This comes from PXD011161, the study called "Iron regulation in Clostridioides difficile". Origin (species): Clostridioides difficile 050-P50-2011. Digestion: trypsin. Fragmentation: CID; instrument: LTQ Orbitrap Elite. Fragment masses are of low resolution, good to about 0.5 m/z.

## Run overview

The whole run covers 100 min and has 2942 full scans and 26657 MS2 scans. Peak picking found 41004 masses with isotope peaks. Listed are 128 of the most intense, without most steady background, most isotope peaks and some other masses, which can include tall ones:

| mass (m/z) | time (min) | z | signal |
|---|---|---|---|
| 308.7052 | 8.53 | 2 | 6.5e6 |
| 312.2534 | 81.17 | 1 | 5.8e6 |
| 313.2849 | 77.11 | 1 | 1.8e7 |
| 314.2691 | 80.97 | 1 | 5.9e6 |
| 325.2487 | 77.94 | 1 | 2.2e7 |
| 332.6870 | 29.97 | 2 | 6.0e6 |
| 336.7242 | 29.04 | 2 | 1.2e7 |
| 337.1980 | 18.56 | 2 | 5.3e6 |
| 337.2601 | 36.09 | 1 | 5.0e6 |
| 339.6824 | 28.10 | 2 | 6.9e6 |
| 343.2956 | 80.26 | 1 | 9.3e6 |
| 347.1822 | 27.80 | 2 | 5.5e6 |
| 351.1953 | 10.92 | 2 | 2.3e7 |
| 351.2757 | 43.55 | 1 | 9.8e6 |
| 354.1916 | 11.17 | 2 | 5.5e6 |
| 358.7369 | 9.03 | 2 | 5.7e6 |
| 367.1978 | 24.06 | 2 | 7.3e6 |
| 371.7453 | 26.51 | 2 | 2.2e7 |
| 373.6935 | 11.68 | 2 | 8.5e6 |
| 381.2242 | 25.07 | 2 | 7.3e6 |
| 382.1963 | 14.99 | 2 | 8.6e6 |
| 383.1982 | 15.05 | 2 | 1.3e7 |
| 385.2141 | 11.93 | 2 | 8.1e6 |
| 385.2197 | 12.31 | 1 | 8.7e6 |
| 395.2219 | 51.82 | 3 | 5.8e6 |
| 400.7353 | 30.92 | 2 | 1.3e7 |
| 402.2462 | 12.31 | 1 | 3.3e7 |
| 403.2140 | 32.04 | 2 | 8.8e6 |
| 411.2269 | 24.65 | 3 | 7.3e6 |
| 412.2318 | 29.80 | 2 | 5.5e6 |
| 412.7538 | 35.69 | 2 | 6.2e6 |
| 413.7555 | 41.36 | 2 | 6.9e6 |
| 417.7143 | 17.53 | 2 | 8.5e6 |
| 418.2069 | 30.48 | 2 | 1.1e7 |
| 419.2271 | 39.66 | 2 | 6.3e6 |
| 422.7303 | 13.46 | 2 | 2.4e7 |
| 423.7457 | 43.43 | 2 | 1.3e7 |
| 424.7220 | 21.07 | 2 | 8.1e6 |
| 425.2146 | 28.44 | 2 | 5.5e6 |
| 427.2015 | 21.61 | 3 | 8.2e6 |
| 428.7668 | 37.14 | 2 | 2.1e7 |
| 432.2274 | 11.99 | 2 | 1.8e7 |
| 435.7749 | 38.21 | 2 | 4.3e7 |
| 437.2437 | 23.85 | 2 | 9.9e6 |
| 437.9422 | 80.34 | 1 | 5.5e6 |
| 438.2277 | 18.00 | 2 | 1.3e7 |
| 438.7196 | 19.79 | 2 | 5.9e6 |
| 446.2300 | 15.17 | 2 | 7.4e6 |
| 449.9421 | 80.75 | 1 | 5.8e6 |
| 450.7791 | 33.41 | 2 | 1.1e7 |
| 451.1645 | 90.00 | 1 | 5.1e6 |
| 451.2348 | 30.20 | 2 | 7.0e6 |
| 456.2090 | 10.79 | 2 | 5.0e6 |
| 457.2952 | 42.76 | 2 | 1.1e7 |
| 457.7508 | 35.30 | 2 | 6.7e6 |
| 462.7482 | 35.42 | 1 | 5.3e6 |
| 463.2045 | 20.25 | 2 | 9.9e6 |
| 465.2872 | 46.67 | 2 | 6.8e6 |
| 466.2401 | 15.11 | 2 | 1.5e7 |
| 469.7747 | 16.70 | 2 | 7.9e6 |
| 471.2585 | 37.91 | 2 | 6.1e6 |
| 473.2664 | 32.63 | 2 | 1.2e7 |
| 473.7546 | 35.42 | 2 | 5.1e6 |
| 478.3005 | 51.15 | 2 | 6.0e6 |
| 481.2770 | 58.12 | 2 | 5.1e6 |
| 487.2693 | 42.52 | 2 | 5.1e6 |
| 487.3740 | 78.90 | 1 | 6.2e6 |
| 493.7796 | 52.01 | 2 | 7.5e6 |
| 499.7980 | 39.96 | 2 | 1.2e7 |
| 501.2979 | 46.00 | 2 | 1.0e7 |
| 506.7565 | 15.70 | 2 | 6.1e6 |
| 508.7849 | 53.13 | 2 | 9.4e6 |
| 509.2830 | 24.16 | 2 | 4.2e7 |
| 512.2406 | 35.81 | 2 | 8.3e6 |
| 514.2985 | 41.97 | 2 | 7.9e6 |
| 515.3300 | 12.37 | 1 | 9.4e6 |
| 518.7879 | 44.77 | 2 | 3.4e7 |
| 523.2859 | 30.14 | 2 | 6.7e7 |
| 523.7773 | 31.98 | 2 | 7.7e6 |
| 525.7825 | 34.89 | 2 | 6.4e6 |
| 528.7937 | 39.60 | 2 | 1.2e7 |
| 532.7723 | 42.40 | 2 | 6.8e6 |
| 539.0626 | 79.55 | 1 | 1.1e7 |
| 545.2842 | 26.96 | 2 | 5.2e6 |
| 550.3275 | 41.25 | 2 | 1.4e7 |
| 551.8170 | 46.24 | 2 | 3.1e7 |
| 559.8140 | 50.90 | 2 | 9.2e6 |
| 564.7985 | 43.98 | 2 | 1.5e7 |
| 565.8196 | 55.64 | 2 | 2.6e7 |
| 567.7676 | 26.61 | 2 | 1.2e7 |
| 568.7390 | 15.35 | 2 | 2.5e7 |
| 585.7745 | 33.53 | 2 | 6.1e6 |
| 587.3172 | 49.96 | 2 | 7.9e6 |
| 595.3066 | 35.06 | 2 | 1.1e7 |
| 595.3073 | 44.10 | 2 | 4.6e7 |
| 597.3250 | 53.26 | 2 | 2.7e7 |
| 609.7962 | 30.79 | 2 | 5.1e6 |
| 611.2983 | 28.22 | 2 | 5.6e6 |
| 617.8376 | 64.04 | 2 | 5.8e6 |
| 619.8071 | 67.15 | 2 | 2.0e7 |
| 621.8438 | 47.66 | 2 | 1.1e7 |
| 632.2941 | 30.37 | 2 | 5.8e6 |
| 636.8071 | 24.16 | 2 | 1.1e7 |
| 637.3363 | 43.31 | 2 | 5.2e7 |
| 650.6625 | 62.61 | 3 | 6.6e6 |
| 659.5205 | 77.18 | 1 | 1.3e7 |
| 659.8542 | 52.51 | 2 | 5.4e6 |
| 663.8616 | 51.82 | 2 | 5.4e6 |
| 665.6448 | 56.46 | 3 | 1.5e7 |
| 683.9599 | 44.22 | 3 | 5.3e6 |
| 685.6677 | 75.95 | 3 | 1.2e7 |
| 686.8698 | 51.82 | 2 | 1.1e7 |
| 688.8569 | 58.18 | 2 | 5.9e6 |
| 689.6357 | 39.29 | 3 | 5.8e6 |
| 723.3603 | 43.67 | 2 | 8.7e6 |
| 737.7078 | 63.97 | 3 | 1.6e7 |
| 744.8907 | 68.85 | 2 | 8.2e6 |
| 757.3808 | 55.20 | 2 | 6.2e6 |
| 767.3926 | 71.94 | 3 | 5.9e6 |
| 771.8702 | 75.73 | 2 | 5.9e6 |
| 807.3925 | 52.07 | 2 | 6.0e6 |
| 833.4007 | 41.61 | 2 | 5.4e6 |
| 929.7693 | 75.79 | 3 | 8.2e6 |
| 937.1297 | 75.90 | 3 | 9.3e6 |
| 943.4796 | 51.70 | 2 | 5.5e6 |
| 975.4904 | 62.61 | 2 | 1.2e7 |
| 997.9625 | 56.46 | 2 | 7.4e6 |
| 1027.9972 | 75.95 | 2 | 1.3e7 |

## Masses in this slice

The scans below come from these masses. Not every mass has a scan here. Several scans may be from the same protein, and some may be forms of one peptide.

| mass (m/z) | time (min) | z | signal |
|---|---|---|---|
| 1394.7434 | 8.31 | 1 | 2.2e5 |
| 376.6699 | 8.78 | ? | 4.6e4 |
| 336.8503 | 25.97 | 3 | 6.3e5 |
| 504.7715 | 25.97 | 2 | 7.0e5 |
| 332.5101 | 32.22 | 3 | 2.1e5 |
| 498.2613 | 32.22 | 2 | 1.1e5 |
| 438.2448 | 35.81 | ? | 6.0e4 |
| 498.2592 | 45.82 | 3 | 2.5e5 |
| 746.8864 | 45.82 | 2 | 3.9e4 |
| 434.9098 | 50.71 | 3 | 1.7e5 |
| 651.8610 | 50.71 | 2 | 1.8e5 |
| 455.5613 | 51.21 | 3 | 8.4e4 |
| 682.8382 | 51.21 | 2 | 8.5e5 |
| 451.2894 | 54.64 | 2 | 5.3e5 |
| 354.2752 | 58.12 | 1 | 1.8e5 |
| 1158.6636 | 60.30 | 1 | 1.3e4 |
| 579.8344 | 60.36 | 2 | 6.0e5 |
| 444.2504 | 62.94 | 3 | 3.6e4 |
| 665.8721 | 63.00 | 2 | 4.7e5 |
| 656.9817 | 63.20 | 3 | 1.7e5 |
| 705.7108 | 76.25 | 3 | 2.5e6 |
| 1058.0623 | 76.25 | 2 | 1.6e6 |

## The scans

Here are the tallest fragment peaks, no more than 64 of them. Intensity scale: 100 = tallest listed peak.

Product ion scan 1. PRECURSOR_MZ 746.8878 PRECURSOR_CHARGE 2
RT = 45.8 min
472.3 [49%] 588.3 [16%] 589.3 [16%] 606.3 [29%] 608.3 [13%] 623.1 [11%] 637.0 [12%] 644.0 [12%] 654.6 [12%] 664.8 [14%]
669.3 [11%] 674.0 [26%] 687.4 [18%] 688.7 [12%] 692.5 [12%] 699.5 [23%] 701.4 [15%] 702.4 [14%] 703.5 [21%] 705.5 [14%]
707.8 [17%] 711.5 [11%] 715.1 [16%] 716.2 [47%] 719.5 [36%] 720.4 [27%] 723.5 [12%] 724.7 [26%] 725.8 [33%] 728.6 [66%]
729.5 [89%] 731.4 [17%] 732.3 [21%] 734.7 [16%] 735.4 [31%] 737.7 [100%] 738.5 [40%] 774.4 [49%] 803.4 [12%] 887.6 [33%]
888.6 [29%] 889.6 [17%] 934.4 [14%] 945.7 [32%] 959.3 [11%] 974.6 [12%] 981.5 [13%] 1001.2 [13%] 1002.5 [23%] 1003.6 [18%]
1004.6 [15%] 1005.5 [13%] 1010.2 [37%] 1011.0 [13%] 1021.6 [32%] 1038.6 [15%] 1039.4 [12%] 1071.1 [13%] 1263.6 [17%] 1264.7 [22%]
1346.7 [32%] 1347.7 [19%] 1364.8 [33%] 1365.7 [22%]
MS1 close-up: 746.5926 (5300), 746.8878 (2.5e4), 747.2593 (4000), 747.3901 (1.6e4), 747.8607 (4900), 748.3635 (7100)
Assigned peaks: y4 at 472.3; y6 +NT at 687.4; y7 +S at 774.4; y8 +L at 887.6; y9 +D at 1002.5; y11 +NF at 1263.6; y12 +T at 1364.8; b5 at 606.3; b6 +L at 719.5; b9 +SNT at 1021.6; b12 +PID at 1346.7; b5-H2O at 588.3; b5-NH3 at 589.3; b6-H2O at 701.4; b12 2+ or y12-H2O 2+ at 674.0; prec-H2O 2+ at 737.7; y9 isotope at 1003.6; y12 isotope at 1365.7
Peptide call: KTNFDLSNTPIDK (99%)

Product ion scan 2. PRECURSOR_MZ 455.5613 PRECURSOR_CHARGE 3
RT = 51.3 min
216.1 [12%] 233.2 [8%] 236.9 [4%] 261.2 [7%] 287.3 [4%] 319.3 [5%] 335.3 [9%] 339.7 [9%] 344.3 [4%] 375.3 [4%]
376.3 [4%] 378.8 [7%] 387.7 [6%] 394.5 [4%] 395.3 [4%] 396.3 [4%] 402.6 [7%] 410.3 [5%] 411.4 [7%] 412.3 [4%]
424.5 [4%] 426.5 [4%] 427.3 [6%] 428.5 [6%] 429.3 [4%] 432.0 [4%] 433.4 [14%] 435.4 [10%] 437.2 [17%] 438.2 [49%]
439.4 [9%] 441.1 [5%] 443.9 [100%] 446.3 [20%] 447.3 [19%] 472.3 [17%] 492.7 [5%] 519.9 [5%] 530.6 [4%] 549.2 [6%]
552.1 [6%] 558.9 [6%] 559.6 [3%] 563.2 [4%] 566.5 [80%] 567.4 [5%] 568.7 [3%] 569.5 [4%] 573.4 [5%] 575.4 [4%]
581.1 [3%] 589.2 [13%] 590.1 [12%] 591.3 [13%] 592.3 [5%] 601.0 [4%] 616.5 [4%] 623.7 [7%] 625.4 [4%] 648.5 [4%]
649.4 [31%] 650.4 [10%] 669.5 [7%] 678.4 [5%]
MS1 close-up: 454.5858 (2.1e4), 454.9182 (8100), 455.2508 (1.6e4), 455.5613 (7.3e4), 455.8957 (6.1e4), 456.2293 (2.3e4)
Assigned peaks: y3 +IDK at 375.3; y4 +P at 472.3; y8 2+ at 443.9; b2 +TN at 216.1; b5 +FDL at 591.3; b6 +S at 678.4; b6 2+ at 339.7; y8-H2O 2+ at 435.4; y10-H2O 2+ at 566.5; b8-H2O 2+ at 438.2; y6-H2O 2+ or a3 at 335.3; b5 isotope at 592.3
Peptide call: TNFDLSNTPIDK (99%)

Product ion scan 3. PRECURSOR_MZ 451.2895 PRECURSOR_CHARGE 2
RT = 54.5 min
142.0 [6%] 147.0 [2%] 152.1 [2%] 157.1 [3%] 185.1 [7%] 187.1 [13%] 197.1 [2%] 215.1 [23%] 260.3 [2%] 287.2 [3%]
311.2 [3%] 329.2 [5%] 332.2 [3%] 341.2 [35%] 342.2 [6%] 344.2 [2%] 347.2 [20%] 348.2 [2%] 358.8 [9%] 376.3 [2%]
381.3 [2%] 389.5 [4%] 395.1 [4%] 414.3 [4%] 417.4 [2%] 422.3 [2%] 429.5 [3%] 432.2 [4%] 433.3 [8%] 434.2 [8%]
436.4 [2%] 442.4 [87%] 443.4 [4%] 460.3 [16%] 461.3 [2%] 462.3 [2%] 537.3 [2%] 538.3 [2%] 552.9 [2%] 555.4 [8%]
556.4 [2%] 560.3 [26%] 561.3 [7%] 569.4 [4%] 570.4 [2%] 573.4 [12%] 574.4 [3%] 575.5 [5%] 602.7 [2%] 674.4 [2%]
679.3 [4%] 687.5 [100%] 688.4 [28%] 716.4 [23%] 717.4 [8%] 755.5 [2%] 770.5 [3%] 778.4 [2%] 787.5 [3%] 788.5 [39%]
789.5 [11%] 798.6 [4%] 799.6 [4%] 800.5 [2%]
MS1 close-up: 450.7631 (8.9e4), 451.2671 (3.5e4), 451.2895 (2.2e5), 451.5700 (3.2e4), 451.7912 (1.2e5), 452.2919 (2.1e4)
Assigned peaks: y3 +SLK at 347.2; y4 +L at 460.3; y5 +L at 573.4; y5 2+ at 287.2; y6 +N at 687.5; y6 2+ at 344.2; y7 +T at 788.5; b2 +IT at 215.1; b3 +N at 329.2; b7 at 755.5; y7-H2O at 770.5; b3-H2O at 311.2; b5-NH3 at 538.3; a2 at 187.1; a4 at 414.3; prec-H2O 2+ at 442.4; y4 isotope at 461.3; y5 isotope at 574.4; y6 isotope at 688.4; y7 isotope at 789.5
Peptide call: ITNLLSLK (99%)

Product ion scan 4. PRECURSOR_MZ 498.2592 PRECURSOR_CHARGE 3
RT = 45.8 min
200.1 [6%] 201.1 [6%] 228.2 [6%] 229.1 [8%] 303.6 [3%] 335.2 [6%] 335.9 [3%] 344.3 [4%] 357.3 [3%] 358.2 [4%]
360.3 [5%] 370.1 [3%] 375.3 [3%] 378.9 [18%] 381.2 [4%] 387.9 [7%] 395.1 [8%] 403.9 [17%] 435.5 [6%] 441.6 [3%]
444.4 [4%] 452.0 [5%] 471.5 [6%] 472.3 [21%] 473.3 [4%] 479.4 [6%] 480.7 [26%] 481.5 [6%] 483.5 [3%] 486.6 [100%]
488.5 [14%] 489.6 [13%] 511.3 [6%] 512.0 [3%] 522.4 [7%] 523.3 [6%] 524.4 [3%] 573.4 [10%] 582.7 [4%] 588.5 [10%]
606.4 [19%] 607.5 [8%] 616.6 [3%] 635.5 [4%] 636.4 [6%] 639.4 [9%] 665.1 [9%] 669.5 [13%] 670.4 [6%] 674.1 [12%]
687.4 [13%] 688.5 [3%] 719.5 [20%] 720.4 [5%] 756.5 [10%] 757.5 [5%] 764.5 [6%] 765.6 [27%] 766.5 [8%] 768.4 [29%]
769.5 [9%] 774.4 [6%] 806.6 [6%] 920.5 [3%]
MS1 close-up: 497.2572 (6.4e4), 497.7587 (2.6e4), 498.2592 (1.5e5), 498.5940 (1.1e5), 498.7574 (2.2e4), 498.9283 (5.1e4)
Same neutral mass as scan 1, in a different charge state and at about the same time. Recurring here: that scan's b5, b6, y4, y6 and y7.
Assigned peaks: y3 +IDK at 375.3; y4 +P at 472.3; y5 +T at 573.4; y6 +N at 687.4; y7 +S at 774.4; y7 2+ at 387.9; y8 2+ +L at 444.4; b5 at 606.4; b6 +L at 719.5; b6 2+ at 360.3; b7 +S at 806.6; b7 2+ at 403.9; b8 +N at 920.5; b9 2+ +T at 511.3; y3-H2O at 357.3; y3-NH3 at 358.2; y6-H2O at 669.5; y7-H2O at 756.5; y7-H2O 2+ at 378.9; b12-H2O 2+ at 665.1; b12 2+ or y12-H2O 2+ at 674.1; b5 isotope at 607.5; y6-H2O isotope at 670.4; y6 isotope at 688.5; b6 isotope at 720.4; y7-H2O isotope at 757.5
Peptide call: KTNFDLSNTPIDK (99%)

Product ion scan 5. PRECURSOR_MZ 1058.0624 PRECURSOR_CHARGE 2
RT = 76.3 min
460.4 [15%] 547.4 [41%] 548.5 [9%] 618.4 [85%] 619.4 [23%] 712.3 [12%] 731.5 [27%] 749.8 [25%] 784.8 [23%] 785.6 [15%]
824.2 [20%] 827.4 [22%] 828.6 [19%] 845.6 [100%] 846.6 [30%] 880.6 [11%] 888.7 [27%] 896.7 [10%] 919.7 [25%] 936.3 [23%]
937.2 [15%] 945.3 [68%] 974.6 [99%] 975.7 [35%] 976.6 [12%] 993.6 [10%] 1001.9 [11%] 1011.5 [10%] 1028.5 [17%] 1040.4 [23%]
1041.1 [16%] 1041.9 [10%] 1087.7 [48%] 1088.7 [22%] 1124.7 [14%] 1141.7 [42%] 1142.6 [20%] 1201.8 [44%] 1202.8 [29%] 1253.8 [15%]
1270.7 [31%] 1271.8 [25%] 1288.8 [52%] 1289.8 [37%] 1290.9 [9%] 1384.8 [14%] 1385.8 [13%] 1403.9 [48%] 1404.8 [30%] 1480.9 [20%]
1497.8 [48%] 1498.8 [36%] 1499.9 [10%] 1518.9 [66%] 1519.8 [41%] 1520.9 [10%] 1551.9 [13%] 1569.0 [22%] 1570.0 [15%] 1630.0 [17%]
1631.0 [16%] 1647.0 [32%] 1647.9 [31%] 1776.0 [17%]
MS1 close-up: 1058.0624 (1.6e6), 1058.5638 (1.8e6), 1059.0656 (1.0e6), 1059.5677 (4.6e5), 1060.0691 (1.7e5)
Assigned peaks: y4 at 460.4; y5 +S at 547.4; y6 +A at 618.4; y7 +I at 731.5; y8 +N at 845.6; y9 +E at 974.6; y10 +L at 1087.7; y11 +N at 1201.8; y12 +S at 1288.8; y13 +D at 1403.9; y14 +D at 1518.9; y15 +Q at 1647.0; y15 2+ at 824.2; y16 +E at 1776.0; y16 2+ at 888.7; y17 2+ +L at 945.3; b6 at 712.3; b7 +D at 827.4; b9 +SN at 1028.5; b10 +L at 1141.7; b11 +E at 1270.7; b12 +N at 1384.8; b13 +I at 1497.8; b14 +A at 1569.0; b8-H2O at 896.7; b9-NH3 at 1011.5; b10-NH3 at 1124.7; b13-NH3 at 1480.9; b14-NH3 at 1551.9; y5 isotope at 548.5; y6 isotope at 619.4; y8 isotope at 846.6; y9 isotope at 975.7; y10 isotope at 1088.7; b10 isotope at 1142.6; y11 isotope at 1202.8; y12 isotope at 1289.8; y13 isotope at 1404.8; b13 isotope at 1498.8; y14 isotope at 1519.8; b14 isotope at 1570.0; y15 isotope at 1647.9
Peptide call: ILLEQDDSNLENIASSLIK (99%)

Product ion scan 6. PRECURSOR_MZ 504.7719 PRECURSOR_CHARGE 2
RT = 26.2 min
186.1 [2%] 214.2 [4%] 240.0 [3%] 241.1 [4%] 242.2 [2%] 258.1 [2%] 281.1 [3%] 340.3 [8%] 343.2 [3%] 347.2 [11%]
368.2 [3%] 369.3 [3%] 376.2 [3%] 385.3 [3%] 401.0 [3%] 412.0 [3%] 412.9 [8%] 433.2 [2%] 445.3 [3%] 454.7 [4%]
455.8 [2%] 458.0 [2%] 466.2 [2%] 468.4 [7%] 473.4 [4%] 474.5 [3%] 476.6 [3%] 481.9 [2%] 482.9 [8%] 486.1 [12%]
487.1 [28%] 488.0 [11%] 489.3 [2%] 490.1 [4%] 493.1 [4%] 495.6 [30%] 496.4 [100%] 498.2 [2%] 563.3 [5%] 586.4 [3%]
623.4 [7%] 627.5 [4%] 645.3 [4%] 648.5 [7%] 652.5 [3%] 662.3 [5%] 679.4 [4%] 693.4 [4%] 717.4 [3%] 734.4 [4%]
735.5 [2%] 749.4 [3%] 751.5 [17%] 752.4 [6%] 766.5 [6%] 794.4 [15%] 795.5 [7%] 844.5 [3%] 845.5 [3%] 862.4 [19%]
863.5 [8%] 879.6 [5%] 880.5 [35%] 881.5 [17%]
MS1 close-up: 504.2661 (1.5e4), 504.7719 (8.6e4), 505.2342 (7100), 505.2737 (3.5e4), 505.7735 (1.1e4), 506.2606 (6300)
Assigned peaks: y3 +SLK at 347.2; y5 +FE at 623.4; y6 +Q at 751.5; y7 +E at 880.5; b2 +KE at 258.1; b5 +QFE at 662.3; b6 +S at 749.4; b7 +L at 862.4; y6-NH3 at 734.4; b2-NH3 at 241.1; b3-H2O at 368.2; b5-NH3 at 645.3; b7-H2O at 844.5; b7-NH3 at 845.5; prec-H2O 2+ at 495.6; y6-NH3 isotope at 735.5; y6 isotope at 752.4; b7 isotope at 863.5; y7 isotope at 881.5
Peptide call: KEQFESLK (99%)

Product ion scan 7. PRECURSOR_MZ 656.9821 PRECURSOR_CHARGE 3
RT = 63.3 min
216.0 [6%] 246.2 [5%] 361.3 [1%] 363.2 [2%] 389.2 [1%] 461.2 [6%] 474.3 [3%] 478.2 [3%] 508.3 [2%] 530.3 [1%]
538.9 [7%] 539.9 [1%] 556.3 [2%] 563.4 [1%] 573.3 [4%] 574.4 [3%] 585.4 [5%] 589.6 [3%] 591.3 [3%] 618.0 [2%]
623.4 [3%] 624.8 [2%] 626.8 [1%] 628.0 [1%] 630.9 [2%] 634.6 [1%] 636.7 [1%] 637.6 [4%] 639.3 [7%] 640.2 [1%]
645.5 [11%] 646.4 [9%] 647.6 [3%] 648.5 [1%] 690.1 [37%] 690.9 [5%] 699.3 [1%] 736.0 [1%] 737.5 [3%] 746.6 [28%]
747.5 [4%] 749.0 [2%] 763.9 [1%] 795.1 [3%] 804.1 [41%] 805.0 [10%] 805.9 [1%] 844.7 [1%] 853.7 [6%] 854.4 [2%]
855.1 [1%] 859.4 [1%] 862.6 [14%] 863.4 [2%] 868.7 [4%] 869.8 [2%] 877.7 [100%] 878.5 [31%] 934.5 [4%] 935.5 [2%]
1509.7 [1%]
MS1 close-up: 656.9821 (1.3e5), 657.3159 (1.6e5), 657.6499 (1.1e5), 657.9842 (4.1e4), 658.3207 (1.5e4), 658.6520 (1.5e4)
Assigned peaks: y2 +AR at 246.2; y5 +DFD at 623.4; y9 2+ at 538.9; y10 2+ +T at 589.6; y12 2+ +SN at 690.1; y13 2+ +L at 746.6; y14 2+ +D at 804.1; y15 2+ +F at 877.7; y15 3+ at 585.4; y16 2+ +N at 934.5; b2 +TN at 216.0; b4 +FD at 478.2; b5 +L at 591.3; b15 2+ at 862.6; y11-H2O 2+ at 637.6; y13-H2O 2+ at 737.5; y14-H2O 2+ at 795.1; b4-NH3 at 461.2; b5-H2O at 573.3
Peptide call: TNFDLSNTPIDKDFDAR (99%)

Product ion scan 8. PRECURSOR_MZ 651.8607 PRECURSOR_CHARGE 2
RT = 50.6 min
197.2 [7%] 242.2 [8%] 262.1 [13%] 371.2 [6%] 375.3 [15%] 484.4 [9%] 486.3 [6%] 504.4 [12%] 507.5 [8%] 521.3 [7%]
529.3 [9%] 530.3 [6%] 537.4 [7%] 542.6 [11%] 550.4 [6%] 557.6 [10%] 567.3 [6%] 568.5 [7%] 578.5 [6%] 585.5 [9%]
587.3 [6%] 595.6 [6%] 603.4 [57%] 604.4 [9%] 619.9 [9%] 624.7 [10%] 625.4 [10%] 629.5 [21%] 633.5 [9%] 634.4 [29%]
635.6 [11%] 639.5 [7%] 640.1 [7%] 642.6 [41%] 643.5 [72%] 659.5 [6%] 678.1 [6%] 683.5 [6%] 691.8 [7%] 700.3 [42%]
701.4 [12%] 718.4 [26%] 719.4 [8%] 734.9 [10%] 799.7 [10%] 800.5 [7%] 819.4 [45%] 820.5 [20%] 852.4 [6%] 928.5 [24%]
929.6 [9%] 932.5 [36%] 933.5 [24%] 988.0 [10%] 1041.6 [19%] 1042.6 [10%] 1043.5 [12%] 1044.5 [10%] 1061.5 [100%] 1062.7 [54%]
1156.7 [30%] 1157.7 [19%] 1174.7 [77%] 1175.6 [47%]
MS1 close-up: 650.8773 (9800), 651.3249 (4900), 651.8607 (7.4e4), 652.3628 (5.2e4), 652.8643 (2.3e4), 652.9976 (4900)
Assigned peaks: y2 +DK at 262.1; y3 +L at 375.3; y4 +E at 504.4; y5 +V at 603.4; y6 +D at 718.4; y7 +T at 819.4; y8 +L at 932.5; y9 +E at 1061.5; y10 +L at 1174.7; b2 +KL at 242.2; b3 +E at 371.2; b4 +L at 484.4; b5 +T at 585.5; b6 +D at 700.3; b8 +VE at 928.5; b9 +L at 1041.6; b9 2+ at 521.3; b10 +D at 1156.7; y4-H2O at 486.3; y9-H2O at 1043.5; b5-H2O at 567.3; b6-NH3 at 683.5; prec-H2O 2+ at 642.6; y5 isotope at 604.4; y6 isotope at 719.4; y7 isotope at 820.5; b8 isotope at 929.6; y8 isotope at 933.5; b9 isotope at 1042.6; y9 isotope at 1062.7; b10 isotope at 1157.7; y10 isotope at 1175.6
Peptide call: KLELTDVELDK (99%)

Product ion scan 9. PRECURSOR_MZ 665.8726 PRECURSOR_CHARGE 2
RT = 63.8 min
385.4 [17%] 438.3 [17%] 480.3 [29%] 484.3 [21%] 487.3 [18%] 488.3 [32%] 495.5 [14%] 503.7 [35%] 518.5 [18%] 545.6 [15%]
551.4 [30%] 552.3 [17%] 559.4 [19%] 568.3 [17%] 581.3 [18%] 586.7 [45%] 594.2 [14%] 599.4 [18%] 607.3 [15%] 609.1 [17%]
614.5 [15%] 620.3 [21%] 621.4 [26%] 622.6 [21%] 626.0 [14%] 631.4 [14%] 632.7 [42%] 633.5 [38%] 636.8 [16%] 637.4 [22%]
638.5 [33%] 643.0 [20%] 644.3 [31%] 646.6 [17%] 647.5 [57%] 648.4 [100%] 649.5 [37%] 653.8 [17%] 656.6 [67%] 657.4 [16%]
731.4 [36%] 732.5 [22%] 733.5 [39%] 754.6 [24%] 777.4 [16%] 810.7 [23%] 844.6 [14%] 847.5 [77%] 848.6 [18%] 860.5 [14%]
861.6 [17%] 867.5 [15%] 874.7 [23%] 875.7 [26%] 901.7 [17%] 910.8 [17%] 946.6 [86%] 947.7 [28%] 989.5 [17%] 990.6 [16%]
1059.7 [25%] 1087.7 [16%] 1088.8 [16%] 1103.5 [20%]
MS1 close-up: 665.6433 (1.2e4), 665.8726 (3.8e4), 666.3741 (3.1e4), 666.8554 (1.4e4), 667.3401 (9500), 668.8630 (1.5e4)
Assigned peaks: y4 at 487.3; y6 +FV at 733.5; y7 +N at 847.5; y8 +V at 946.6; y9 +I at 1059.7; b4 at 385.4; b5 +V at 484.3; b8 +NFV at 844.6; b10 +NE at 1087.7; y7 isotope at 848.6; y8 isotope at 947.7
Peptide call: ASLIVNFVNEPK (99%)

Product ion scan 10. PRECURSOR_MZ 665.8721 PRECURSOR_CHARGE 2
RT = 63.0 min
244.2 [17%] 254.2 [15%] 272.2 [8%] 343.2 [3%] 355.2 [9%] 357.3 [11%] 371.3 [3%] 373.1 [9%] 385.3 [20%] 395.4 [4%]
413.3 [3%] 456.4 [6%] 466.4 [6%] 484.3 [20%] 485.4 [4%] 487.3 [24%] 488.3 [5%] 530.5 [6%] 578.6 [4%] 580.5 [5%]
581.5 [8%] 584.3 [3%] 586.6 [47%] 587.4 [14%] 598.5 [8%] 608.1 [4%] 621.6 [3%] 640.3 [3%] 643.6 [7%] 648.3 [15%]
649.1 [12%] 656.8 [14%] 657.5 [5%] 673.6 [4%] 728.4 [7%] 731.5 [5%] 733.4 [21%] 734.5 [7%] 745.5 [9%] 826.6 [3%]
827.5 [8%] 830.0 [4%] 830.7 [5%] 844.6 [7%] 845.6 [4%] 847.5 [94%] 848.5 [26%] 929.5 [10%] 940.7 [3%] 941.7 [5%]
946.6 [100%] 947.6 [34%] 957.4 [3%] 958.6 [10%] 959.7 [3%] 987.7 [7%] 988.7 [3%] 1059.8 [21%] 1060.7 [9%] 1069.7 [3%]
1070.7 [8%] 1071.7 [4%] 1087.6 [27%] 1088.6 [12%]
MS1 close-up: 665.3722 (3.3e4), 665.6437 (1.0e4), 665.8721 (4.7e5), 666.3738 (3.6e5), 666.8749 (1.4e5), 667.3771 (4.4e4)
Same precursor as scan 9. The peaks in common include scan 9's b5, b8, b10, y4, y6, y7, y8 and y9.
Assigned peaks: y4 at 487.3; y6 +FV at 733.4; y7 +N at 847.5; y8 +V at 946.6; y9 +I at 1059.8; y9 2+ at 530.5; b3 +ASL at 272.2; b4 +I at 385.3; b5 +V at 484.3; b6 +N at 598.5; b7 +F at 745.5; b8 +V at 844.6; b9 +N at 958.6; b10 +E at 1087.6; y3-H2O at 355.2; y8-NH3 at 929.5; b3-H2O at 254.2; b5-H2O at 466.4; b6-H2O at 580.5; b6-NH3 at 581.5; b7-NH3 at 728.4; b8-H2O at 826.6; b8-NH3 at 827.5; b9-H2O at 940.7; b10-H2O at 1069.7; a4 at 357.3; a5 at 456.4; y2 or a3 at 244.2; y10 2+ or y5 at 586.6; prec-H2O 2+ at 656.8; b5 isotope at 485.4; y4 isotope at 488.3; y6 isotope at 734.5; b8 isotope at 845.6; y7 isotope at 848.5; y8 isotope at 947.6; b9 isotope at 959.7; y9 isotope at 1060.7; b10 isotope at 1088.6
Peptide call: ASLIVNFVNEPK (99%)

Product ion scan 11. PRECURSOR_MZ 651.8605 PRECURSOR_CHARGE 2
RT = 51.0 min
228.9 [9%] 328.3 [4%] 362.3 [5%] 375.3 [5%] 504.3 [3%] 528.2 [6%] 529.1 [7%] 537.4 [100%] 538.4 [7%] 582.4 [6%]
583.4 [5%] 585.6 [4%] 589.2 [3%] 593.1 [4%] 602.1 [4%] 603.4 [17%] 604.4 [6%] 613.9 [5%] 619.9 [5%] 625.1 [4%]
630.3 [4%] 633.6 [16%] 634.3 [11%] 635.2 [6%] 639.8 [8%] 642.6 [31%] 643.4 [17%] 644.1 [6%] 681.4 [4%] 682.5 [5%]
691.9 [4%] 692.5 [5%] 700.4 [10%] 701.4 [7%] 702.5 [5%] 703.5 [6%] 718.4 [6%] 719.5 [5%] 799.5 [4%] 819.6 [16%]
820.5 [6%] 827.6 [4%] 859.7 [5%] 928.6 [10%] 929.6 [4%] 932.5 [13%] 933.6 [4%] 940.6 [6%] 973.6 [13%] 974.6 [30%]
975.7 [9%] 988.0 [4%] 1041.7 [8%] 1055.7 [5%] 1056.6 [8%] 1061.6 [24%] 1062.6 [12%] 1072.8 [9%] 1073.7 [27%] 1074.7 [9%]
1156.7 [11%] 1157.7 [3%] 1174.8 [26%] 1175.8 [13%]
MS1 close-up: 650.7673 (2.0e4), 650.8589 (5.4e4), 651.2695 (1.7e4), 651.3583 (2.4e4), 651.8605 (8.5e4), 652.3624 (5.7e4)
The same precursor as scan 8 and at about the same time. Recurring here: that scan's y3, y4, y5, y6, y7, y8, y9 and y10.
Assigned peaks: y3 +LDK at 375.3; y4 +E at 504.3; y5 +V at 603.4; y6 +D at 718.4; y7 +T at 819.6; y8 +L at 932.5; y9 +E at 1061.6; y10 +L at 1174.8; b6 at 700.4; b7 +V at 799.5; b8 +E at 928.6; b9 +L at 1041.7; b10 +D at 1156.7; b6-H2O at 682.5; prec-H2O 2+ at 642.6; y5 isotope at 604.4; y7 isotope at 820.5; b8 isotope at 929.6; y8 isotope at 933.6; y9 isotope at 1062.6; y10 isotope at 1175.8
Peptide call: KLELTDVELDK (99%)

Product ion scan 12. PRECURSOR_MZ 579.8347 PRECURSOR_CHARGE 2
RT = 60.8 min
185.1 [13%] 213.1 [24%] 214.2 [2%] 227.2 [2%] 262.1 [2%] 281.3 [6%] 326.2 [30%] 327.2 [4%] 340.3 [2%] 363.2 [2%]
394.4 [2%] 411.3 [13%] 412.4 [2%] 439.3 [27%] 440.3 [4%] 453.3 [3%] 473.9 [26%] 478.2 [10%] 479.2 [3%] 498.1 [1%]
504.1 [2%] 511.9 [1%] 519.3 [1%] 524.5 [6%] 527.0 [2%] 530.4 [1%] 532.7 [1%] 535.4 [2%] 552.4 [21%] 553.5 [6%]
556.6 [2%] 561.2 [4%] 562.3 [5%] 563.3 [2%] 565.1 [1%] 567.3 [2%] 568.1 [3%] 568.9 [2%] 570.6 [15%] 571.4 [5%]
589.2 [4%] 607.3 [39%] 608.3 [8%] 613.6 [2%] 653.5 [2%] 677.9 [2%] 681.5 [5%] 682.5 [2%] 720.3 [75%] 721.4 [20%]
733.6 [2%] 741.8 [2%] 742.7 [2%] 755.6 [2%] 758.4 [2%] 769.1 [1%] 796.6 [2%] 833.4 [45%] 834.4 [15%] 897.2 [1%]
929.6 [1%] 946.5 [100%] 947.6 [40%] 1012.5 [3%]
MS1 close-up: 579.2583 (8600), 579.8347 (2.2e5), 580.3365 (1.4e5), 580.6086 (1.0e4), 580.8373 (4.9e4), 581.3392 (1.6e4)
Assigned peaks: y3 +TDK at 363.2; y4 +D at 478.2; y5 +E at 607.3; y6 +I at 720.3; y7 +L at 833.4; y8 +L at 946.5; y8 2+ at 473.9; b2 +LV at 213.1; b3 +L at 326.2; b4 +L at 439.3; b5 +I at 552.4; b6 +E at 681.5; b9 +DTD at 1012.5; y5-H2O at 589.2; b5-NH3 at 535.4; a2 at 185.1; a4 at 411.3; prec-H2O 2+ at 570.6; b4 isotope at 440.3; y4 isotope at 479.2; b5 isotope at 553.5; y5 isotope at 608.3; b6 isotope at 682.5; y6 isotope at 721.4; y7 isotope at 834.4; y8 isotope at 947.6
Peptide call: LVLLIEDTDK (99%)

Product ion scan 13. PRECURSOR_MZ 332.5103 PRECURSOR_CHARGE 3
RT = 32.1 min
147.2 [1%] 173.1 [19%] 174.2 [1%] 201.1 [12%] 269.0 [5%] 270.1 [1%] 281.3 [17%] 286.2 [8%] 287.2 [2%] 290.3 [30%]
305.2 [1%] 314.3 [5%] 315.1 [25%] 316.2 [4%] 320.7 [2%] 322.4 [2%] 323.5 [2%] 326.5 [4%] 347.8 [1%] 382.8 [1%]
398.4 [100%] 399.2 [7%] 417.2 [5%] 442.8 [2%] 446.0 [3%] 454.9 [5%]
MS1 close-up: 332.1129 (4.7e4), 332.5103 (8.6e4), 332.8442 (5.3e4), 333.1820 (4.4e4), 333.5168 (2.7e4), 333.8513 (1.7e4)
Assigned peaks: y4 2+ at 290.3; y6 2+ +TD at 398.4; y7 2+ +L at 454.9; b2 +SL at 201.1; b4 +TD at 417.2; y4-H2O 2+ at 281.3; a2 at 173.1
Peptide call: SLTDEKFR (99%)

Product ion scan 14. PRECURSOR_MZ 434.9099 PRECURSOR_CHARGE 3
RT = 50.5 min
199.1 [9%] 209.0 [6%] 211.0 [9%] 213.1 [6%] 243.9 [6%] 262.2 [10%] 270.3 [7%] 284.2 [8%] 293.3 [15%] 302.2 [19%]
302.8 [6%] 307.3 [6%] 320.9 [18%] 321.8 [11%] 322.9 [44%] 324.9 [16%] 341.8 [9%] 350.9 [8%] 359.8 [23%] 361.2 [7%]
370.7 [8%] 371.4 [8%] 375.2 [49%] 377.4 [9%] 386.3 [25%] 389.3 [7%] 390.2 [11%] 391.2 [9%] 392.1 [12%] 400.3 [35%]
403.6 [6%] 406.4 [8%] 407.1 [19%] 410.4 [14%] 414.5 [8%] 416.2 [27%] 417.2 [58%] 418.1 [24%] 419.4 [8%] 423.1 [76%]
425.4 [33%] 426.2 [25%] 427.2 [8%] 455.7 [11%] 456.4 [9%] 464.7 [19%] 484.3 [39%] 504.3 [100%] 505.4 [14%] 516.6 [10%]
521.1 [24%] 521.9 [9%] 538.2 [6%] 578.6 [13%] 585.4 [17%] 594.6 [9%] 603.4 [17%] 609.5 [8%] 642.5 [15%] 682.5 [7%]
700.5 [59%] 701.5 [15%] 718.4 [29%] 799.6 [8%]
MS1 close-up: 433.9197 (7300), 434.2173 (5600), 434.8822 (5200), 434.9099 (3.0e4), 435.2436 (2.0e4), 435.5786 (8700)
Same neutral mass as scan 8, at another charge and at about the same time. Recurring here: scan 8's b4, b5, b6, y2, y3, y4, y5 and y6.
Assigned peaks: y2 +DK at 262.2; y3 +L at 375.2; y4 +E at 504.3; y5 +V at 603.4; y5 2+ at 302.2; y6 +D at 718.4; y6 2+ at 359.8; y7 2+ +T at 410.4; b4 at 484.3; b5 +T at 585.4; b6 +D at 700.5; b7 +V at 799.6; b7 2+ at 400.3; b8 2+ +E at 464.7; b5-H2O 2+ at 284.2; b6-H2O at 682.5; b5 2+ or y5-H2O 2+ at 293.3; b6 2+ or y6-H2O 2+ at 350.9; y4 isotope at 505.4; b6 isotope at 701.5
Peptide call: KLELTDVELDK (99%)

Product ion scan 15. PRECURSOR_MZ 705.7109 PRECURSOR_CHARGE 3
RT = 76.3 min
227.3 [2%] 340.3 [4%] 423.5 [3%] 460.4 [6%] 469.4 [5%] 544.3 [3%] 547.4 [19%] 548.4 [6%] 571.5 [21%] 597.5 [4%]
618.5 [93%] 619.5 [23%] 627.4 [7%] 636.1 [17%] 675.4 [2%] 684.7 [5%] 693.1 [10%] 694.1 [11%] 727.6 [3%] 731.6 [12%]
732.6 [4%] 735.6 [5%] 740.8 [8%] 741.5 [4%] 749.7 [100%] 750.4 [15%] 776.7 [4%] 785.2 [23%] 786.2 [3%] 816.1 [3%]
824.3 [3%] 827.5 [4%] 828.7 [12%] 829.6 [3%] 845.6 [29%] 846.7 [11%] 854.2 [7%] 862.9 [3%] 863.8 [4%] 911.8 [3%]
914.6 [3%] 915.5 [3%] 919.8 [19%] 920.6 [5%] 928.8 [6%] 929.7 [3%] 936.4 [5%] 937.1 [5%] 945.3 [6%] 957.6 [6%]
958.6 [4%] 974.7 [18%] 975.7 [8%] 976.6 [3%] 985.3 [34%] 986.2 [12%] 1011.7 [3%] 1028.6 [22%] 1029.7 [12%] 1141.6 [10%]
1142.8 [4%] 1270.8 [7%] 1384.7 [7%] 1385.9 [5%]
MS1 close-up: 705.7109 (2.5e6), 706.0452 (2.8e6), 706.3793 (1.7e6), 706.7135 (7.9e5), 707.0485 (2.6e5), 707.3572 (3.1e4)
The same neutral mass as scan 5, at another charge and at about the same time. Shared peaks include that scan's b10, b12, y4, y5, y6, y7, y8 and y9.
Assigned peaks: y4 at 460.4; y5 +S at 547.4; y6 +A at 618.5; y7 +I at 731.6; y8 +N at 845.6; y8 2+ at 423.5; y9 +E at 974.7; y10 2+ +L at 544.3; b2 +IL at 227.3; b3 +L at 340.3; b4 +E at 469.4; b5 +Q at 597.5; b7 +DD at 827.5; b8 +S at 914.6; b9 +N at 1028.6; b10 +L at 1141.6; b10 2+ at 571.5; b12 +EN at 1384.7; b12 2+ at 693.1; b13 2+ +I at 749.7; b14 2+ +A at 785.2; b15 2+ +S at 828.7; b17 2+ +SL at 928.8; b18 2+ +I at 985.3; y9-NH3 at 957.6; b17-H2O 2+ at 919.8; b11 2+ or y12-H2O 2+ at 636.1; y5 isotope at 548.4; y6 isotope at 619.5; y7 isotope at 732.6; y8 isotope at 846.7; y9-NH3 isotope at 958.6; y9 isotope at 975.7; b9 isotope at 1029.7; b10 isotope at 1142.8
Peptide call: ILLEQDDSNLENIASSLIK (99%)

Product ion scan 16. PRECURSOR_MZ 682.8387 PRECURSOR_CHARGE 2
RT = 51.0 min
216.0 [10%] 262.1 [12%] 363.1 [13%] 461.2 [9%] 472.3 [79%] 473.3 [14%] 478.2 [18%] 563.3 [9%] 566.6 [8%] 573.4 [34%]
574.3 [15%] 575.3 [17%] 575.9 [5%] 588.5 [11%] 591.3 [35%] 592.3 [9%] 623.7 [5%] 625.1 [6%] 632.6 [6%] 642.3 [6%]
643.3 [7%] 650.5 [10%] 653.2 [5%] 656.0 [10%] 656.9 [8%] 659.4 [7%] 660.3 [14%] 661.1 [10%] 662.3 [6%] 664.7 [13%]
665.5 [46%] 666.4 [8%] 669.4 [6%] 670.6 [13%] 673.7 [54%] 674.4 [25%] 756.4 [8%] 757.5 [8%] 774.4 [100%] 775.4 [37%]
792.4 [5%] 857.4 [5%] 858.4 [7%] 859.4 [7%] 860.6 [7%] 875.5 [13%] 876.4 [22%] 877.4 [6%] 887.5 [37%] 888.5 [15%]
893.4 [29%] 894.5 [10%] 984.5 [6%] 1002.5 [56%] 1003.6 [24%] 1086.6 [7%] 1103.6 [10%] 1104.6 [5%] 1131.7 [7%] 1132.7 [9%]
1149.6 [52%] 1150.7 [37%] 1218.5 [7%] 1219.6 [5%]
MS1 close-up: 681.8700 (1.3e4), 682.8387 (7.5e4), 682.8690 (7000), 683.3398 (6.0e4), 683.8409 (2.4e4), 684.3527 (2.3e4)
The same neutral mass as scan 2, in a different charge state and at about the same time. Recurring here: scan 2's b2, b5 and y4.
Assigned peaks: y2 +DK at 262.1; y4 +PI at 472.3; y5 +T at 573.4; y7 +SN at 774.4; y8 +L at 887.5; y9 +D at 1002.5; y10 +F at 1149.6; y10 2+ at 575.3; b2 +TN at 216.0; b3 +F at 363.1; b4 +D at 478.2; b5 +L at 591.3; b7 +SN at 792.4; b8 +T at 893.4; b10 +PI at 1103.6; b11 +D at 1218.5; y6-H2O at 669.4; y7-H2O at 756.4; y9-H2O at 984.5; y10-H2O at 1131.7; b4-NH3 at 461.2; b6-H2O at 660.3; b8-H2O at 875.5; b8-NH3 at 876.4; b10-NH3 at 1086.6; a5 at 563.3; prec-H2O 2+ at 673.7; y4 isotope at 473.3; b5 isotope at 592.3; y7 isotope at 775.4; b8-NH3 isotope at 877.4; y8 isotope at 888.5; b8 isotope at 894.5; y9 isotope at 1003.6; b10 isotope at 1104.6; y10 isotope at 1150.7; b11 isotope at 1219.6
Peptide call: TNFDLSNTPIDK (99%)

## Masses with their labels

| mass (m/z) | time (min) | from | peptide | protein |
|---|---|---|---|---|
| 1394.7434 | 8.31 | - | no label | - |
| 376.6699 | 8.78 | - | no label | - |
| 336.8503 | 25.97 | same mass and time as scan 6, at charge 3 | KEQFESLK | DUF4132 domain-containing protein (Q18D80) |
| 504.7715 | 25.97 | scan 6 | KEQFESLK | DUF4132 domain-containing protein (Q18D80) |
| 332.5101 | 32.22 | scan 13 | SLTDEKFR | DUF4132 domain-containing protein (Q18D80) |
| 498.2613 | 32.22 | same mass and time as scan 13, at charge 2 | SLTDEKFR | DUF4132 domain-containing protein (Q18D80) |
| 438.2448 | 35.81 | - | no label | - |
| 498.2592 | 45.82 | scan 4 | KTNFDLSNTPIDK | DUF4132 domain-containing protein (Q18D80) |
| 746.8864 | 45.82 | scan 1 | KTNFDLSNTPIDK | DUF4132 domain-containing protein (Q18D80) |
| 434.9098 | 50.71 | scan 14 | KLELTDVELDK | DUF4132 domain-containing protein (Q18D80) |
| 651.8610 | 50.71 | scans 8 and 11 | KLELTDVELDK | DUF4132 domain-containing protein (Q18D80) |
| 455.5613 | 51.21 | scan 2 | TNFDLSNTPIDK | DUF4132 domain-containing protein (Q18D80) |
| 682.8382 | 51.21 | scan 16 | TNFDLSNTPIDK | DUF4132 domain-containing protein (Q18D80) |
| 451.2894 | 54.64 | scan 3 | ITNLLSLK | DUF4132 domain-containing protein (Q18D80) |
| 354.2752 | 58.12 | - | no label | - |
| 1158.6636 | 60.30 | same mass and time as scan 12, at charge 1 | LVLLIEDTDK | DUF4132 domain-containing protein (Q18D80) |
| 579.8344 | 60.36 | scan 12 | LVLLIEDTDK | DUF4132 domain-containing protein (Q18D80) |
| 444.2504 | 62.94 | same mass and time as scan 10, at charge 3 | ASLIVNFVNEPK | DUF4132 domain-containing protein (Q18D80) |
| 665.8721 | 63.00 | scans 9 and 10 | ASLIVNFVNEPK | DUF4132 domain-containing protein (Q18D80) |
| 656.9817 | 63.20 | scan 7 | TNFDLSNTPIDKDFDAR | DUF4132 domain-containing protein (Q18D80) |
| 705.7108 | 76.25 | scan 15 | ILLEQDDSNLENIASSLIK | DUF4132 domain-containing protein (Q18D80) |
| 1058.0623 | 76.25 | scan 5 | ILLEQDDSNLENIASSLIK | DUF4132 domain-containing protein (Q18D80) |

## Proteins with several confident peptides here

- Scans 1, 2, 3, 4, 5, 6, 7, 8, 9, 10, 11, 12, 13, 14, 15 and 16: 10 peptides of DUF4132 domain-containing protein (CD630_03400, Q18D80). These scans cover residues 292-299, 397-422, 485-496, 525-543, 554-572 and 602-611 of its 1685 residues.